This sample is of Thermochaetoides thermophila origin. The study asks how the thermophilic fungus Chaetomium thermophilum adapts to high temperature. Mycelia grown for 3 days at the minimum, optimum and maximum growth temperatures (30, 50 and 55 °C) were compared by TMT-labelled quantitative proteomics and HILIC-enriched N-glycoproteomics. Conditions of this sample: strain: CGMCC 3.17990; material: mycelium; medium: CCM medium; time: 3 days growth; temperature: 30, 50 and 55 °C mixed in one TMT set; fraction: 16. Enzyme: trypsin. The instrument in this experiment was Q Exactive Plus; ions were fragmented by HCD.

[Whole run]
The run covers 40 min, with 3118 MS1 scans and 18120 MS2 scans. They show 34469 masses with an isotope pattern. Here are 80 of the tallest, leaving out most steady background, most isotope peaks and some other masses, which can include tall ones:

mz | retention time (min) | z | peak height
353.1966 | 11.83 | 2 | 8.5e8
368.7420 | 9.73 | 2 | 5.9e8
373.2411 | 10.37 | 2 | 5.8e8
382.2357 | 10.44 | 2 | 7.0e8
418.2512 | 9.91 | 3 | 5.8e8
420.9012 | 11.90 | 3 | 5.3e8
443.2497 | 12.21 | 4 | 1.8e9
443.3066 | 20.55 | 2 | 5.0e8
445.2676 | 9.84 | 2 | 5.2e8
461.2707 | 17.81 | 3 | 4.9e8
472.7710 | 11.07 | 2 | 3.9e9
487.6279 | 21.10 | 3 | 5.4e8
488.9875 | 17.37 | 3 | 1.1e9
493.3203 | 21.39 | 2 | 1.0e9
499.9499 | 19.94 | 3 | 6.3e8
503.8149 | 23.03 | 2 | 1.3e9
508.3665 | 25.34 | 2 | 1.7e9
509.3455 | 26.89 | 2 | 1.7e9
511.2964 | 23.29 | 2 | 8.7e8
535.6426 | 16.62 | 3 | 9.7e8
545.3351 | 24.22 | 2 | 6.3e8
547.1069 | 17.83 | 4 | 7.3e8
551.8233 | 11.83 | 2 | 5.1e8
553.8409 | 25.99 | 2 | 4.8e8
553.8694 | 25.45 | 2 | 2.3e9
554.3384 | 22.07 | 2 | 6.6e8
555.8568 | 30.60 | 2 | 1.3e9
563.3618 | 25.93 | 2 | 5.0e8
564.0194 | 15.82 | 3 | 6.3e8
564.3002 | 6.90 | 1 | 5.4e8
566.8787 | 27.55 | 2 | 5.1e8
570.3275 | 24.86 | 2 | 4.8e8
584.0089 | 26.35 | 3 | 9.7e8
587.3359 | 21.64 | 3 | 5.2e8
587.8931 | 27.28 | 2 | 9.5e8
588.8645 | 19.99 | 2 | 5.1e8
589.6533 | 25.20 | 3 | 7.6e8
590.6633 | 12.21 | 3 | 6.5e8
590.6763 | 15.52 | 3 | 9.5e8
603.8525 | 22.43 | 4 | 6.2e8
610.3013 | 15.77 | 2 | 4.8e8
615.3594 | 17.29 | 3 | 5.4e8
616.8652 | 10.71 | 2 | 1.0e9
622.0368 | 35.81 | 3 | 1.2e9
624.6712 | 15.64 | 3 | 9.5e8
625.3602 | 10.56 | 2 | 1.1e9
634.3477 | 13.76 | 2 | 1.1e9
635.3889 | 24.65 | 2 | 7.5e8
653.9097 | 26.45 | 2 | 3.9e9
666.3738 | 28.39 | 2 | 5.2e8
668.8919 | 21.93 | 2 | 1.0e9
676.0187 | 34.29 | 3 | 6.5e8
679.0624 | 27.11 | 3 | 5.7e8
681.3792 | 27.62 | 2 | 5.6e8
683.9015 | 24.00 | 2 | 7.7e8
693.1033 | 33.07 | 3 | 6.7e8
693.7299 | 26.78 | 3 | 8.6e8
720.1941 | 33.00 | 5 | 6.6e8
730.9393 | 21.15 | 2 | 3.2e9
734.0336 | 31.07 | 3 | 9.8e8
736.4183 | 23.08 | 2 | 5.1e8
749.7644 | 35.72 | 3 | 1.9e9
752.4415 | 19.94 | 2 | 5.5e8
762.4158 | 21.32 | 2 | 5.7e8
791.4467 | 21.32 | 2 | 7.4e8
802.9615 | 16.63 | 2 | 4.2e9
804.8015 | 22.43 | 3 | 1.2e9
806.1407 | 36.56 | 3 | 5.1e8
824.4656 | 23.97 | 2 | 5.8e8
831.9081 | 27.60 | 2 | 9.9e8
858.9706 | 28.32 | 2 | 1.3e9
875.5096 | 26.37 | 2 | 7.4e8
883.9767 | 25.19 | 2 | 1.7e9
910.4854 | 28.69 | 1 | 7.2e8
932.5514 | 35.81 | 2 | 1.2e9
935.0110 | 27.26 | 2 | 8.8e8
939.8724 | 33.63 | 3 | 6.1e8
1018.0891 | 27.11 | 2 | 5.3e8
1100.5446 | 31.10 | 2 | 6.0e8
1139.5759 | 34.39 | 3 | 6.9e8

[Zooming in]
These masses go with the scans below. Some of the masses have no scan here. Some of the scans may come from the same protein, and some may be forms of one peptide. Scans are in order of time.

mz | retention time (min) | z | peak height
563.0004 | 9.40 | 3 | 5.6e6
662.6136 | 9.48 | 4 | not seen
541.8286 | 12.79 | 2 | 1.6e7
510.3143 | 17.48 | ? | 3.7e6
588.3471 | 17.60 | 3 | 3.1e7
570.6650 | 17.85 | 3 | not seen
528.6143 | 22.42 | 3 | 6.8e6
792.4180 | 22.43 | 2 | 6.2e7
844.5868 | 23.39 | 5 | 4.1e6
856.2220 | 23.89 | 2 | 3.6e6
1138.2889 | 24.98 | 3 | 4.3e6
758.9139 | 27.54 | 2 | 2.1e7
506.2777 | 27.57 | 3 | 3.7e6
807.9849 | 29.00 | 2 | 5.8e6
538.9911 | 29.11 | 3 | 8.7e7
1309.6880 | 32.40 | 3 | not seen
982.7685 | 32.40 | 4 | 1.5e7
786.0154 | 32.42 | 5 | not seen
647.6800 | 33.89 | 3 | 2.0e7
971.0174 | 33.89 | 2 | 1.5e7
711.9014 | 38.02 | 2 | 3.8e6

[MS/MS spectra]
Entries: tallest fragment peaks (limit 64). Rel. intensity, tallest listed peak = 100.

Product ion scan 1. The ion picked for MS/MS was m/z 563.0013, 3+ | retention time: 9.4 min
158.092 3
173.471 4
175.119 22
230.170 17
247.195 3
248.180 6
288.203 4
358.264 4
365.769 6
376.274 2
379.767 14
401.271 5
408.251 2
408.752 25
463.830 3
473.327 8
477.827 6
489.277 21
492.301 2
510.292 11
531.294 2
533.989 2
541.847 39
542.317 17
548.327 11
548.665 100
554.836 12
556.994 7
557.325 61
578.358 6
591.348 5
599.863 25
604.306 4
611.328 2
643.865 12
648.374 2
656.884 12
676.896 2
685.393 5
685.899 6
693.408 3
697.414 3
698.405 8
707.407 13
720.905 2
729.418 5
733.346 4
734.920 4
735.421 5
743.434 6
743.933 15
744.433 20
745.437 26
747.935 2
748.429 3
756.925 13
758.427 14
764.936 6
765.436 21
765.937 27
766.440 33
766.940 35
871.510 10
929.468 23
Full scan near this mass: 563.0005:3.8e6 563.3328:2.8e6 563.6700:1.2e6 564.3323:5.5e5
Peak labels: no assignments
First choice: no peptide assigned

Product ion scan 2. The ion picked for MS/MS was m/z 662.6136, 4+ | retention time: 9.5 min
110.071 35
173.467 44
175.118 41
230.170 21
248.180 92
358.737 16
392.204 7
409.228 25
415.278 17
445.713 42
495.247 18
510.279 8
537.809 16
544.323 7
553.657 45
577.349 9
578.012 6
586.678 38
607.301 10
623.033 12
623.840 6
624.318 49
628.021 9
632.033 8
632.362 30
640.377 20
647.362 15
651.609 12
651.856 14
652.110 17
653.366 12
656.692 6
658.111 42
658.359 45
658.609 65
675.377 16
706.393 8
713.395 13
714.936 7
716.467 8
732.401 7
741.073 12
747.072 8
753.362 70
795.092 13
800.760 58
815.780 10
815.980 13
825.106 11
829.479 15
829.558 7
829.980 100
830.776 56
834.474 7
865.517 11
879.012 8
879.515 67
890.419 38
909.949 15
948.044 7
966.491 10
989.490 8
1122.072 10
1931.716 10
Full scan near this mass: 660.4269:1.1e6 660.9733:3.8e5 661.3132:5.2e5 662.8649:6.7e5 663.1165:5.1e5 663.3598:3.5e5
Peak labels: no assignments
First choice: no reliable match

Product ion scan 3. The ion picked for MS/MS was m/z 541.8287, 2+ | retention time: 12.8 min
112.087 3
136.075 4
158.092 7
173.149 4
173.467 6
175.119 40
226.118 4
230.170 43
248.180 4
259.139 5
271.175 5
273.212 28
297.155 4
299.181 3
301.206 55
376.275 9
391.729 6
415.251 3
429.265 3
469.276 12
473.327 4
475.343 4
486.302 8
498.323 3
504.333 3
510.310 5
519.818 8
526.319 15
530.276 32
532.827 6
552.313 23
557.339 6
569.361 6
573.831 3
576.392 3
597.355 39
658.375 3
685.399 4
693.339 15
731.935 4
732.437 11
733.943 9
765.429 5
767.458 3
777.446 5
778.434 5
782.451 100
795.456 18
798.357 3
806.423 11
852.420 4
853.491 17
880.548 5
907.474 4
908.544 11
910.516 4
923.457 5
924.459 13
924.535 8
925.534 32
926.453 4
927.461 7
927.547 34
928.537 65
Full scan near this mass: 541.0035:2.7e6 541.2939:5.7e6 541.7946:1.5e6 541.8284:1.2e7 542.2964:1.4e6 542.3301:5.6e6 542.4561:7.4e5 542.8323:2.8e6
Peak labels:
175.119,y1
486.302,y4
557.339,y5
685.399,y6
782.451,y7
391.729,y7^2+
301.206,b1
526.319,b3
597.355,b4
795.456,b6
908.544,b7
158.092,y1-NH3
271.175,y2-NH3
469.276,y4-NH3
765.429,y7-NH3
777.446,b6-H2O
778.434,b6-NH3
273.212,a1
498.323,a3
569.361,a4
767.458,a6
880.548,a7
532.827,precursor-H2O^2+
226.118,int. PQ
297.155,int. PQA
112.087,imm R-NH3
230.170,whole tag
First choice: [TMT6plex]-APQAPTLR - confident

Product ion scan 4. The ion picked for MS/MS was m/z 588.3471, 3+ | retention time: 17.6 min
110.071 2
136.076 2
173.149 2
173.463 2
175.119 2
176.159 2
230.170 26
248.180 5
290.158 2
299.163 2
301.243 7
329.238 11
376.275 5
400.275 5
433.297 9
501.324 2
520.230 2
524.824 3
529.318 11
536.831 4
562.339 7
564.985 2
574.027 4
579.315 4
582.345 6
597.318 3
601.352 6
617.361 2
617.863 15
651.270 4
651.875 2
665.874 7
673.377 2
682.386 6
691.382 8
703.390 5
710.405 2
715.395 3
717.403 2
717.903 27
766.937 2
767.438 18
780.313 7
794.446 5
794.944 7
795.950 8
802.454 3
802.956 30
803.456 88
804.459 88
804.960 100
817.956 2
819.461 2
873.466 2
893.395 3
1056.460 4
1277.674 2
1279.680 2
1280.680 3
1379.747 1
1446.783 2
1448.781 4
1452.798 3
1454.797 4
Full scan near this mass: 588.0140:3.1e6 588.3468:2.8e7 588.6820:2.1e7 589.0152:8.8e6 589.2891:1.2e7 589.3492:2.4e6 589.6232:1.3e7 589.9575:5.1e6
Peak labels:
376.275,y1
433.297,y2
562.339,y3
691.382,y4
524.824,y5^2+
617.863,y6^2+
682.386,y7^2+
717.903,y8^2+
329.238,b1
400.275,b2
529.318,b3
715.395,b4
536.831,b5^2+
601.352,b6^2+
665.874,b7^2+
673.377,y4-H2O
301.243,a1
501.324,a3
582.345,precursor-H2O^3+
230.170,whole tag
First choice: [TMT6plex]-VAEWK[TMT6plex]EEGK[TMT6plex] - confident
Probably co-isolated: [TMT6plex]-EHTIYIEMAC[Carbamidomethyl]NR (3+, m/z 589.29): y1 175.119, y4 520.230, b3 597.318, y5 651.270, b4 710.405, y6 780.313, b5 873.466, y7 893.395, y8 1056.460

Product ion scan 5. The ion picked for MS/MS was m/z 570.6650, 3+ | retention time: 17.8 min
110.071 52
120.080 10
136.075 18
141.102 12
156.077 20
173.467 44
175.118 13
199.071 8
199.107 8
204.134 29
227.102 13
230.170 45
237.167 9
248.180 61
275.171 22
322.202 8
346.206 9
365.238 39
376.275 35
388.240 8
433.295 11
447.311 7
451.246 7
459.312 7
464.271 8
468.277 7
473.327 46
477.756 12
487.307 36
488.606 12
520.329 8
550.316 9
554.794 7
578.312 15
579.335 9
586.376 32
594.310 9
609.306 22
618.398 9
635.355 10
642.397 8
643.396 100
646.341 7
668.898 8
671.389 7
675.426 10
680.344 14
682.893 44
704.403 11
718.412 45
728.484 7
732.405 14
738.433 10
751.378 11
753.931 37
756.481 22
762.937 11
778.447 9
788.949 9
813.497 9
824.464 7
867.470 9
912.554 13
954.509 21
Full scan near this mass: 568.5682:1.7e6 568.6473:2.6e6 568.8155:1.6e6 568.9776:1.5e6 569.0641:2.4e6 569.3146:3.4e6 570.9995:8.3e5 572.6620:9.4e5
Peak labels:
376.275,y1
447.311,y2
867.470,y5
954.509,y6
477.756,y6^2+
388.240,b2
487.307,b3
586.376,b4
643.396,b5
756.481,b6
459.312,a3
728.484,a6
136.075,imm Y
230.170,whole tag
First choice: [TMT6plex]-TGVVGISE[Carbamidomethyl]YAAK[TMT6plex] - tentative

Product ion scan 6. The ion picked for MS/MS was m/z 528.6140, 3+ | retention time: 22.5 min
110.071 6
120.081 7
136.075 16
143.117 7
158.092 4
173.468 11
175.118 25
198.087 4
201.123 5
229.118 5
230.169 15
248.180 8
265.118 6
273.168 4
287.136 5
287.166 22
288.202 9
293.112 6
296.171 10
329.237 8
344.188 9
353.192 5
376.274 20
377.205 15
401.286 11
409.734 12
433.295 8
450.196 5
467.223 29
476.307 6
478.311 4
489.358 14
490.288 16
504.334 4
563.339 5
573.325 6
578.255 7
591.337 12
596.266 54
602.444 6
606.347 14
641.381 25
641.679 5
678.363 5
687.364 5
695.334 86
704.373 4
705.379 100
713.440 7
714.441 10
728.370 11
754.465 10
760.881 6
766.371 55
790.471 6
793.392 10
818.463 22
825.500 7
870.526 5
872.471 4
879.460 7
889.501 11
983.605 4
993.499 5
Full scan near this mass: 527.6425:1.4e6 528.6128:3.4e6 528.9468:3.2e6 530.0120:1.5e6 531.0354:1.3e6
Peak labels:
175.118,y1
467.223,y3
596.266,y4
695.334,y5
766.371,y6
879.460,y7
993.499,y8
377.205,b1
490.288,b2
591.337,b3
705.379,b4
818.463,b5
889.501,b6
158.092,y1-NH3
287.136,y2-NH3
450.196,y3-NH3
578.255,y4-H2O
573.325,b3-H2O
641.381,b4-CH4SO
687.364,b4-H2O
754.465,b5-CH4SO
825.500,b6-CH4SO
872.471,b6-NH3
563.339,a3
790.471,a5
201.123,int. VE-CO
229.118,int. VE
265.118,int. EY-CO
293.112,int. EY
136.075,imm Y
230.169,whole tag
First choice: [TMT6plex]-M[Oxidation]LTNLAVEYER - confident

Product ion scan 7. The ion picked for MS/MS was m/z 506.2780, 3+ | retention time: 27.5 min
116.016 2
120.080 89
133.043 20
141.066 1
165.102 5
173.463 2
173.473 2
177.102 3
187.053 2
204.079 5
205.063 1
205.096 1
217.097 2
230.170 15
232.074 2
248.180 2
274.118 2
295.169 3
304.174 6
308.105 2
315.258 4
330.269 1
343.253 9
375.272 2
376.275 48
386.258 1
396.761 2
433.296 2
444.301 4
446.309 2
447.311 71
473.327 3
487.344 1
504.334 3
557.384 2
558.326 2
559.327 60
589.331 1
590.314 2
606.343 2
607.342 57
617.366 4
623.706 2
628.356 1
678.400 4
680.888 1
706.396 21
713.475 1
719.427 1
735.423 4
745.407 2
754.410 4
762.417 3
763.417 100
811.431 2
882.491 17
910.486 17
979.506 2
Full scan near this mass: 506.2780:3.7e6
Peak labels:
376.275,y1
447.311,y2
607.342,y3
304.174,y3^2+
754.410,y4
811.431,y5
343.253,b1
444.301,b2
559.327,b3
706.396,b4
763.417,b5
910.486,b6
589.331,y3-H2O
590.314,y3-NH3
745.407,b5-H2O
315.258,a1
678.400,a4
735.423,a5
882.491,a6
177.102,int. FG-CO
204.079,int. C[Carbamidomethyl]A-CO
205.096,int. FG
232.074,int. C[Carbamidomethyl]A
308.105,int. FC[Carbamidomethyl]
120.080,imm F
133.043,imm C(cam)
230.170,whole tag
First choice: [TMT6plex]-ITDFGFC[Carbamidomethyl]AK[TMT6plex] - confident

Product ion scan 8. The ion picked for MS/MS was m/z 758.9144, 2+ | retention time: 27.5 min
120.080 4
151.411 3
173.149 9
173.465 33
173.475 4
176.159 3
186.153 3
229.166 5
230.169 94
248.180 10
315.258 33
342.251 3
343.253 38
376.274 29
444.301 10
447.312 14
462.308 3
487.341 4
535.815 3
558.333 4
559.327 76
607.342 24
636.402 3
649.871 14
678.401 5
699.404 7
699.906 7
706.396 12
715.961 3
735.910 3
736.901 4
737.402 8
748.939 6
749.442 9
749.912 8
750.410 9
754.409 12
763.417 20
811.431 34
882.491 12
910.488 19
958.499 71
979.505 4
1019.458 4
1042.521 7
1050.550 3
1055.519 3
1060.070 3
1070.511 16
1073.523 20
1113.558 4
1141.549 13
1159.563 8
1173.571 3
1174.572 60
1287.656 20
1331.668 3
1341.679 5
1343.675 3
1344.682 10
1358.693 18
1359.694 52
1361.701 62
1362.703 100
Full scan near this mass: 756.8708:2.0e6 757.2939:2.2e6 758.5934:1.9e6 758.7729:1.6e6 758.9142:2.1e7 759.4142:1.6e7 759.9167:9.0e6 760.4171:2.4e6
The same neutral mass as scan 7, in a different charge state and at about the same time. Recurring here: that scan's b4, b5, b6, y1, y2, y3, y4 and y5.
Peak labels:
376.274,y1
447.312,y2
607.342,y3
754.409,y4
811.431,y5
958.499,y6
1073.523,y7
1174.572,y8
343.253,b1
444.301,b2
559.327,b3
706.396,b4
763.417,b5
910.488,b6
1070.511,b7
1141.549,b8
1055.519,y7-H2O
315.258,a1
678.401,a4
882.491,a6
1042.521,a7
1113.558,a8
749.912,precursor-H2O^2+
120.080,imm F
230.169,whole tag
750.410,precursor-H2O^2+ iso1
First choice: [TMT6plex]-ITDFGFC[Carbamidomethyl]AK[TMT6plex] - confident

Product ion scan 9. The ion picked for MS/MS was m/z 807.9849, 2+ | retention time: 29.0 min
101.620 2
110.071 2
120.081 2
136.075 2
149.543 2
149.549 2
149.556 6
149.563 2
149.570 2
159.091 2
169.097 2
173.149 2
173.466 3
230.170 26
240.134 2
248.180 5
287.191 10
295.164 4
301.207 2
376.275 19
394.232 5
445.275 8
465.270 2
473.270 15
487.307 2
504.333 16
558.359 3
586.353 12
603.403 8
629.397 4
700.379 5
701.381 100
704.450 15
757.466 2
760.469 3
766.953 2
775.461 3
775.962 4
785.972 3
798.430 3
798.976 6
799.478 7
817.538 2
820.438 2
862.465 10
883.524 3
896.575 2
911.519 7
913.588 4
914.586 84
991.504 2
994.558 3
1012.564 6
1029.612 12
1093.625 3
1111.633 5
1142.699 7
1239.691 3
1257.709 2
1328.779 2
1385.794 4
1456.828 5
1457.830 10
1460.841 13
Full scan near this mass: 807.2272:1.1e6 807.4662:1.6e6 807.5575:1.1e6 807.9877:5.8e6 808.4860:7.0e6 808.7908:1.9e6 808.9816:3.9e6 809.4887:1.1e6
Peak labels:
376.275,y1
504.333,y2
603.403,y3
704.450,y4
817.538,y5
914.586,y6
1029.612,y7
1142.699,y8
1328.779,y9
287.191,b1
473.270,b2
586.353,b3
701.381,b4
798.430,b5
911.519,b6
1012.564,b7
1111.633,b8
1239.691,b9
487.307,y2-NH3
896.575,y6-H2O
994.558,b7-H2O
1093.625,b8-H2O
445.275,a2
558.359,a3
883.524,a6
798.976,precursor-H2O^2+
159.091,imm W
230.170,whole tag
799.478,precursor-H2O^2+ iso1
First choice: [TMT6plex]-GWLDPITVQK[TMT6plex] - confident

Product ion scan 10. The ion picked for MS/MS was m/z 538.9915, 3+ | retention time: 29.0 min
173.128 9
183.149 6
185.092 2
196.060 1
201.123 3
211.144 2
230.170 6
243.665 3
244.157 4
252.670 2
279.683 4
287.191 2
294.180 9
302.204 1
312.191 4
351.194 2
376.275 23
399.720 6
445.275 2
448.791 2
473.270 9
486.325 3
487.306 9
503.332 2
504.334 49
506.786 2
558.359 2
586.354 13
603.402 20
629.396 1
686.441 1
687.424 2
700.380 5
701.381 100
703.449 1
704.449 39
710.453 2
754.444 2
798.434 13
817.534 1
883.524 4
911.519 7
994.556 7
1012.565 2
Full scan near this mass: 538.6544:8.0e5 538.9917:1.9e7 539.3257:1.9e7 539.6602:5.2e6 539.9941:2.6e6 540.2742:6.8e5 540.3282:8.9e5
Same neutral mass as scan 9, at another charge and at about the same time. Recurring here: that scan's b5, b6, b7, y1, y2, y3, y4 and y5.
Peak labels:
376.275,y1
504.334,y2
252.670,y2^2+
603.402,y3
302.204,y3^2+
704.449,y4
817.534,y5
287.191,b1
473.270,b2
586.354,b3
701.381,b4
798.434,b5
911.519,b6
1012.565,b7
486.325,y2-H2O
487.306,y2-NH3
244.157,y2-NH3^2+
686.441,y4-H2O
687.424,y4-NH3
448.791,y6-H2O^2+
994.556,b7-H2O
445.275,a2
558.359,a3
883.524,a6
173.128,int. TV-CO
183.149,int. PI-CO
201.123,int. TV
211.144,int. PI
294.180,int. PIT-H2O
312.191,int. PIT
230.170,whole tag
First choice: [TMT6plex]-GWLDPITVQK[TMT6plex] - confident

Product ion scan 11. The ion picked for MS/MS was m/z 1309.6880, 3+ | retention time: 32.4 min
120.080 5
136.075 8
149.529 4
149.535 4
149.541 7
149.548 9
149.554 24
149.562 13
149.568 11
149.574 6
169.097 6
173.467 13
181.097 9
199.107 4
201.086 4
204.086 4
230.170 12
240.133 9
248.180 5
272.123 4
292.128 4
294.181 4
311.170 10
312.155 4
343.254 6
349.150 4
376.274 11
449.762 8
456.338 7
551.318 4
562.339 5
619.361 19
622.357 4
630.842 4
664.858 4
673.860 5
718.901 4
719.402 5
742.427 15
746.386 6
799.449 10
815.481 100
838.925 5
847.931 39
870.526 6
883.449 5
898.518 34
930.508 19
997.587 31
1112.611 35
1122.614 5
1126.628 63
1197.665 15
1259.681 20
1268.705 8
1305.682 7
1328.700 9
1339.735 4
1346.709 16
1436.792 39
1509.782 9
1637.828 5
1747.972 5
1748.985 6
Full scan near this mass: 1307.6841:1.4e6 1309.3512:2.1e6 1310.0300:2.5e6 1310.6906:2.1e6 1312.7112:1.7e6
Peak labels:
376.274,y1
562.339,y3
619.361,y4
815.481,y6
930.508,y7
1126.628,y9
1197.665,y10
1268.705,y11
1339.735,y12
1436.792,y13
718.901,y13^2+
1747.972,y16
343.254,b1
456.338,b2
742.427,b5
799.449,b6
898.518,b7
997.587,b8
1112.611,b9
1259.681,b10
1346.709,b11
1509.782,b12
1637.828,b13
1328.700,b11-H2O
870.526,a7
169.097,int. AP
181.097,int. PT-H2O
199.107,int. PT
201.086,int. AE
240.133,int. AAP
272.123,int. DGV
292.128,int. YQ
311.170,int. AAAP
312.155,int. PVD
349.150,int. YQG
551.318,int. PTLPAA
120.080,imm F
136.075,imm Y
230.170,whole tag
719.402,y13^2+ iso1
1748.985,y16 iso1
First choice: [TMT6plex]-LIGNDGVVDFSYQGAAEAAAPTLPAAAPVDPVGGEK[TMT6plex] via the M+1 peak - confident

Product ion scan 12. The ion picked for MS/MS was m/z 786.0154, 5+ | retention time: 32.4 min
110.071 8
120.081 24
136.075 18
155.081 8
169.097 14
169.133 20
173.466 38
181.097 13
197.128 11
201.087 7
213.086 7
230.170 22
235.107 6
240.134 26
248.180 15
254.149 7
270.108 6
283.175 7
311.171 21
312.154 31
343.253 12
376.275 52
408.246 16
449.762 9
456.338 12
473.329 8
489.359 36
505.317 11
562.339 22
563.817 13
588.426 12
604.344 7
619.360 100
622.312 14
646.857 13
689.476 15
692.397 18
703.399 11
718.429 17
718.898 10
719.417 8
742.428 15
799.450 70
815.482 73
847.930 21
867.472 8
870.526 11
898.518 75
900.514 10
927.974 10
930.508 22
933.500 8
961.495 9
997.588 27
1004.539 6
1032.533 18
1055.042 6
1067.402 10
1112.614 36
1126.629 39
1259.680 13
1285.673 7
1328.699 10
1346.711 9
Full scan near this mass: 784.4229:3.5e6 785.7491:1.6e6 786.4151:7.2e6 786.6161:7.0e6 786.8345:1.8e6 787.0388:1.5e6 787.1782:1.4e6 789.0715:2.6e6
Peak labels:
376.275,y1
505.317,y2
562.339,y3
619.360,y4
718.429,y5
815.482,y6
408.246,y6^2+
930.508,y7
1126.629,y9
563.817,y9^2+
718.898,y13^2+
343.253,b1
456.338,b2
742.428,b5
799.450,b6
898.518,b7
997.588,b8
1112.614,b9
1259.680,b10
1346.711,b11
1328.699,b11-H2O
870.526,a7
169.097,int. AP
169.133,int. PV-CO
197.128,int. PV
201.087,int. AE
213.086,int. DP
235.107,int. FS
240.134,int. AAP
254.149,int. PVG
311.171,int. AAAP
312.154,int. PVD
120.081,imm F
136.075,imm Y
230.170,whole tag
First choice: [TMT6plex]-LIGNDGVVDFSYQGAAEAAAPTLPAAAPVDPVGGEK[TMT6plex] - confident
Probably co-isolated: [TMT6plex]-LYWPDGAPGVPGTHDWEEDVTVLK[TMT6plex] (4+, m/z 785.66): y2 489.359, y3 588.426, y4 689.476, b3 692.397, b6 961.495, b7 1032.533, b10 1285.673

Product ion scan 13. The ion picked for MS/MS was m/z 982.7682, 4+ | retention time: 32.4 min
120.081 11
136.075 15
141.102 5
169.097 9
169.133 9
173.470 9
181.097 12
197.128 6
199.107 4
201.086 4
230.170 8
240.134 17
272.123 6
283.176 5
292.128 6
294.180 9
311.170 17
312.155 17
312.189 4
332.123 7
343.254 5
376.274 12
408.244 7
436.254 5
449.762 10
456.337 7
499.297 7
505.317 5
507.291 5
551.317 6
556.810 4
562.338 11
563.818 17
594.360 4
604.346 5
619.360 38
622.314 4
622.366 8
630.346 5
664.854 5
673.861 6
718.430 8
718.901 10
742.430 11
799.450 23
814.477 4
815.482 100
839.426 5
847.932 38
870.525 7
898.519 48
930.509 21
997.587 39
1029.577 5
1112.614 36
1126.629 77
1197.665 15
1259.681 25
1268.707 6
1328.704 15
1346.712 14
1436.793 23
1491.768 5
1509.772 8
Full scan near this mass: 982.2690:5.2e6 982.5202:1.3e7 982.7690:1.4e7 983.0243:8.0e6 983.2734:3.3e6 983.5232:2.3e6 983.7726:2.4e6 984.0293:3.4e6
Peak labels:
376.274,y1
505.317,y2
562.338,y3
619.360,y4
718.430,y5
815.482,y6
408.244,y6^2+
930.509,y7
1029.577,y8
1126.629,y9
563.818,y9^2+
1197.665,y10
1268.707,y11
1436.793,y13
718.901,y13^2+
343.254,b1
456.337,b2
742.430,b5
799.450,b6
898.519,b7
997.587,b8
1112.614,b9
1259.681,b10
1346.712,b11
1509.772,b12
1328.704,b11-H2O
1491.768,b12-H2O
870.525,a7
141.102,int. AP-CO
169.097,int. AP
169.133,int. PV-CO
181.097,int. PT-H2O
197.128,int. PV
199.107,int. PT
201.086,int. AE
240.134,int. AAP
272.123,int. DGV
292.128,int. YQ
294.180,int. PTL-H2O
311.170,int. AAAP
312.155,int. PVD
312.189,int. PTL
507.291,int. PAAAPV
551.317,int. PTLPAA
120.081,imm F
136.075,imm Y
230.170,whole tag
First choice: [TMT6plex]-LIGNDGVVDFSYQGAAEAAAPTLPAAAPVDPVGGEK[TMT6plex] via the M+2 peak - confident

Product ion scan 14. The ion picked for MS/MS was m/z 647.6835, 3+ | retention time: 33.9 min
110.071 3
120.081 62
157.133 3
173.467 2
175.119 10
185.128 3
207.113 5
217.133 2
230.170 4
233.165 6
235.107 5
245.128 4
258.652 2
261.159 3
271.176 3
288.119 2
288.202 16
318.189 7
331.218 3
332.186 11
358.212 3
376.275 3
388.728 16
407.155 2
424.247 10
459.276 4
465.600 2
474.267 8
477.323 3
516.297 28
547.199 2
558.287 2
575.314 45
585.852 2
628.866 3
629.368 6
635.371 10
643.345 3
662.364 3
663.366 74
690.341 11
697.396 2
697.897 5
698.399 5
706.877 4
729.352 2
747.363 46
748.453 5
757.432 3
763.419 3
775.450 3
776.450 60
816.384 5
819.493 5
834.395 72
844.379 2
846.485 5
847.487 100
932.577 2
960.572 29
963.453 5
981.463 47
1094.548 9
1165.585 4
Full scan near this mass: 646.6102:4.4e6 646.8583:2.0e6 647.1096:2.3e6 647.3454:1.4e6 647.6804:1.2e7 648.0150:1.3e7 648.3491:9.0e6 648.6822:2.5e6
Peak labels:
175.119,y1
288.202,y2
474.267,y4
575.314,y5
690.341,y6
747.363,y7
834.395,y8
981.463,y9
1094.548,y10
1165.585,y11
331.218,b1
459.276,b2
516.297,b3
663.366,b4
776.450,b5
847.487,b6
960.572,b7
271.176,y2-NH3
558.287,y5-NH3
729.352,y7-H2O
816.384,y8-H2O
963.453,y9-H2O
635.371,a4
748.453,a5
819.493,a6
932.577,a7
157.133,int. LA-CO
185.128,int. LA
207.113,int. FS-CO
233.165,int. FL-CO
235.107,int. FS
261.159,int. FL
288.119,int. TGE
407.155,int. FSGD
120.081,imm F
230.170,whole tag
First choice: [TMT6plex]-TQGFLALFSGDTGEIR - fairly confident

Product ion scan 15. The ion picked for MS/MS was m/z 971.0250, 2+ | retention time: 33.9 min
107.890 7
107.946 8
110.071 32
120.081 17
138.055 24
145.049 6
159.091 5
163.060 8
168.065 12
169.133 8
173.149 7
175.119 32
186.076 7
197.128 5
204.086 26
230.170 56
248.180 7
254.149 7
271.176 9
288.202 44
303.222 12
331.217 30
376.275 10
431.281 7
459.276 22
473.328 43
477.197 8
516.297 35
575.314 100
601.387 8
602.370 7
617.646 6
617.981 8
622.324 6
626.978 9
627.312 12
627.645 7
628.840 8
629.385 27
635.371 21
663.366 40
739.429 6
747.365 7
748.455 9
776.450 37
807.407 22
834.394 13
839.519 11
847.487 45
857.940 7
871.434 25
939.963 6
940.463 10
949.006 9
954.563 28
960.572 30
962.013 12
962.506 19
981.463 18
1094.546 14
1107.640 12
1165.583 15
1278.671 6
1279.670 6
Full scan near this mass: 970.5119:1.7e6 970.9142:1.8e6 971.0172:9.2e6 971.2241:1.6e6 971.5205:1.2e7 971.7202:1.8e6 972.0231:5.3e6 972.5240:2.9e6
Same neutral mass as scan 14, in a different charge state and at about the same time. Recurring here: that scan's y1, y2, y5, y7, y8, y9, y10 and y11.
Peak labels:
175.119,y1
288.202,y2
575.314,y5
747.365,y7
834.394,y8
981.463,y9
1094.546,y10
1165.583,y11
1278.671,y12
331.217,b1
459.276,b2
516.297,b3
663.366,b4
776.450,b5
847.487,b6
960.572,b7
1107.640,b8
271.176,y2-NH3
303.222,a1
431.281,a2
635.371,a4
748.455,a5
962.013,precursor-H2O^2+
962.506,precursor-NH3^2+
120.081,imm F
230.170,whole tag
1279.670,y12 iso1
First choice: [TMT6plex]-TQGFLALFSGDTGEIR - fairly confident

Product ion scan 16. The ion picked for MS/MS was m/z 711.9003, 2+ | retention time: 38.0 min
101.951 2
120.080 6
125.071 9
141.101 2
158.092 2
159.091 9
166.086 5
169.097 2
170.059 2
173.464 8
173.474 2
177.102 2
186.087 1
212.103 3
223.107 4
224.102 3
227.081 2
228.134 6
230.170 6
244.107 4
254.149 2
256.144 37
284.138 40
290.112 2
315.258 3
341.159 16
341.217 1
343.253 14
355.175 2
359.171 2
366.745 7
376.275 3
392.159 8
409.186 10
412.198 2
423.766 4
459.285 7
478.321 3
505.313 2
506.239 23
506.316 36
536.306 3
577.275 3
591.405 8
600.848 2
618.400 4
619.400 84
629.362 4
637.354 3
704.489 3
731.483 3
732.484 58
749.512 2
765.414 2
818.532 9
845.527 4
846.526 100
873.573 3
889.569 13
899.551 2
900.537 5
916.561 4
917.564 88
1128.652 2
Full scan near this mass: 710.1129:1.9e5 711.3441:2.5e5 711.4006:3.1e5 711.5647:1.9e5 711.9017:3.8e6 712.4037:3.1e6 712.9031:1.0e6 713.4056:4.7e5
Peak labels:
166.086,y1
223.107,y2
409.186,y3
506.239,y4
577.275,y5
343.253,b1
506.316,b2
619.400,b3
732.484,b4
846.526,b5
917.564,b6
899.551,b6-H2O
900.537,b6-NH3
315.258,a1
478.321,a2
591.405,a3
704.489,a4
818.532,a5
889.569,a6
141.101,int. AP-CO
158.092,int. NA-CO
169.097,int. AP
186.087,int. NA
228.134,int. IN
244.107,int. WG
256.144,int. PW-CO
284.138,int. PW
341.159,int. PWG
341.217,int. IIN
355.175,int. APW
412.198,int. APWG
120.080,imm F
159.091,imm W
230.170,whole tag
First choice: [TMT6plex]-LYIINAPWGF - confident

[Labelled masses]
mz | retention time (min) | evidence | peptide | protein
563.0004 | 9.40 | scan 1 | no label | -
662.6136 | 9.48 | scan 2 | no label | -
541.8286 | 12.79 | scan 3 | [TMT6plex]-APQAPTLR | non-specific serine/threonine protein kinase (G0S4S4)
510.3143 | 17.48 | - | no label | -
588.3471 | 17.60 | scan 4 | [TMT6plex]-VAEWK[TMT6plex]EEGK[TMT6plex] | RuvB-like helicase (G0RYC2)
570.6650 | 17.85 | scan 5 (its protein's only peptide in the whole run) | [TMT6plex]-TGVVGISE[Carbamidomethyl]YAAK[TMT6plex] (only a guess) | Glycine cleavage system H protein (G0S787), if the peptide is right (rests on one peptide)
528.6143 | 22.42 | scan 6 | [TMT6plex]-M[Oxidation]LTNLAVEYER | CRAL-TRIO domain-containing protein (G0S286)
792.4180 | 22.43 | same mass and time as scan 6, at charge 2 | [TMT6plex]-M[Oxidation]LTNLAVEYER | CRAL-TRIO domain-containing protein (G0S286)
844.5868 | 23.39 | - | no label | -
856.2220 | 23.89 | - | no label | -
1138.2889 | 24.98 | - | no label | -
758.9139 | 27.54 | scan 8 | [TMT6plex]-ITDFGFC[Carbamidomethyl]AK[TMT6plex] | non-specific serine/threonine protein kinase (G0S4S4)
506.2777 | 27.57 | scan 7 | [TMT6plex]-ITDFGFC[Carbamidomethyl]AK[TMT6plex] | non-specific serine/threonine protein kinase (G0S4S4)
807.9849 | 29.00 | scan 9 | [TMT6plex]-GWLDPITVQK[TMT6plex] | CRAL-TRIO domain-containing protein (G0S286)
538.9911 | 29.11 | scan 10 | [TMT6plex]-GWLDPITVQK[TMT6plex] | CRAL-TRIO domain-containing protein (G0S286)
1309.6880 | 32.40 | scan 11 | [TMT6plex]-LIGNDGVVDFSYQGAAEAAAPTLPAAAPVDPVGGEK[TMT6plex] via the M+1 peak | RuvB-like helicase (G0RYC2)
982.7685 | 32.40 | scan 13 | [TMT6plex]-LIGNDGVVDFSYQGAAEAAAPTLPAAAPVDPVGGEK[TMT6plex] via the M+2 peak | RuvB-like helicase (G0RYC2)
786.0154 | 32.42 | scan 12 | [TMT6plex]-LIGNDGVVDFSYQGAAEAAAPTLPAAAPVDPVGGEK[TMT6plex] | RuvB-like helicase (G0RYC2)
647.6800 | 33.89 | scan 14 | [TMT6plex]-TQGFLALFSGDTGEIR | RuvB-like helicase (G0RYC2)
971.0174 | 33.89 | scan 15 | [TMT6plex]-TQGFLALFSGDTGEIR | RuvB-like helicase (G0RYC2)
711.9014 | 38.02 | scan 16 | [TMT6plex]-LYIINAPWGF | CRAL-TRIO domain-containing protein (G0S286)

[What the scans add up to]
- Scans 3, 7 and 8: 2 peptides of non-specific serine/threonine protein kinase (CTHT_0023350, G0S4S4, Chaetomium thermophilum). These scans cover residues 413-420 and 706-714 of its 842 residues.
- Scans 4, 11, 12, 13, 14 and 15: 3 peptides of RuvB-like helicase (CTHT_0006170, G0RYC2, Chaetomium thermophilum). These scans cover residues 253-268, 279-287 and 449-484 of its 488 residues.
- Scans 6, 9, 10 and 16: 3 peptides of CRAL-TRIO domain-containing protein (CTHT_0016350, G0S286, Chaetomium thermophilum). These scans cover residues 149-159, 218-227 and 236-245 of its 341 residues.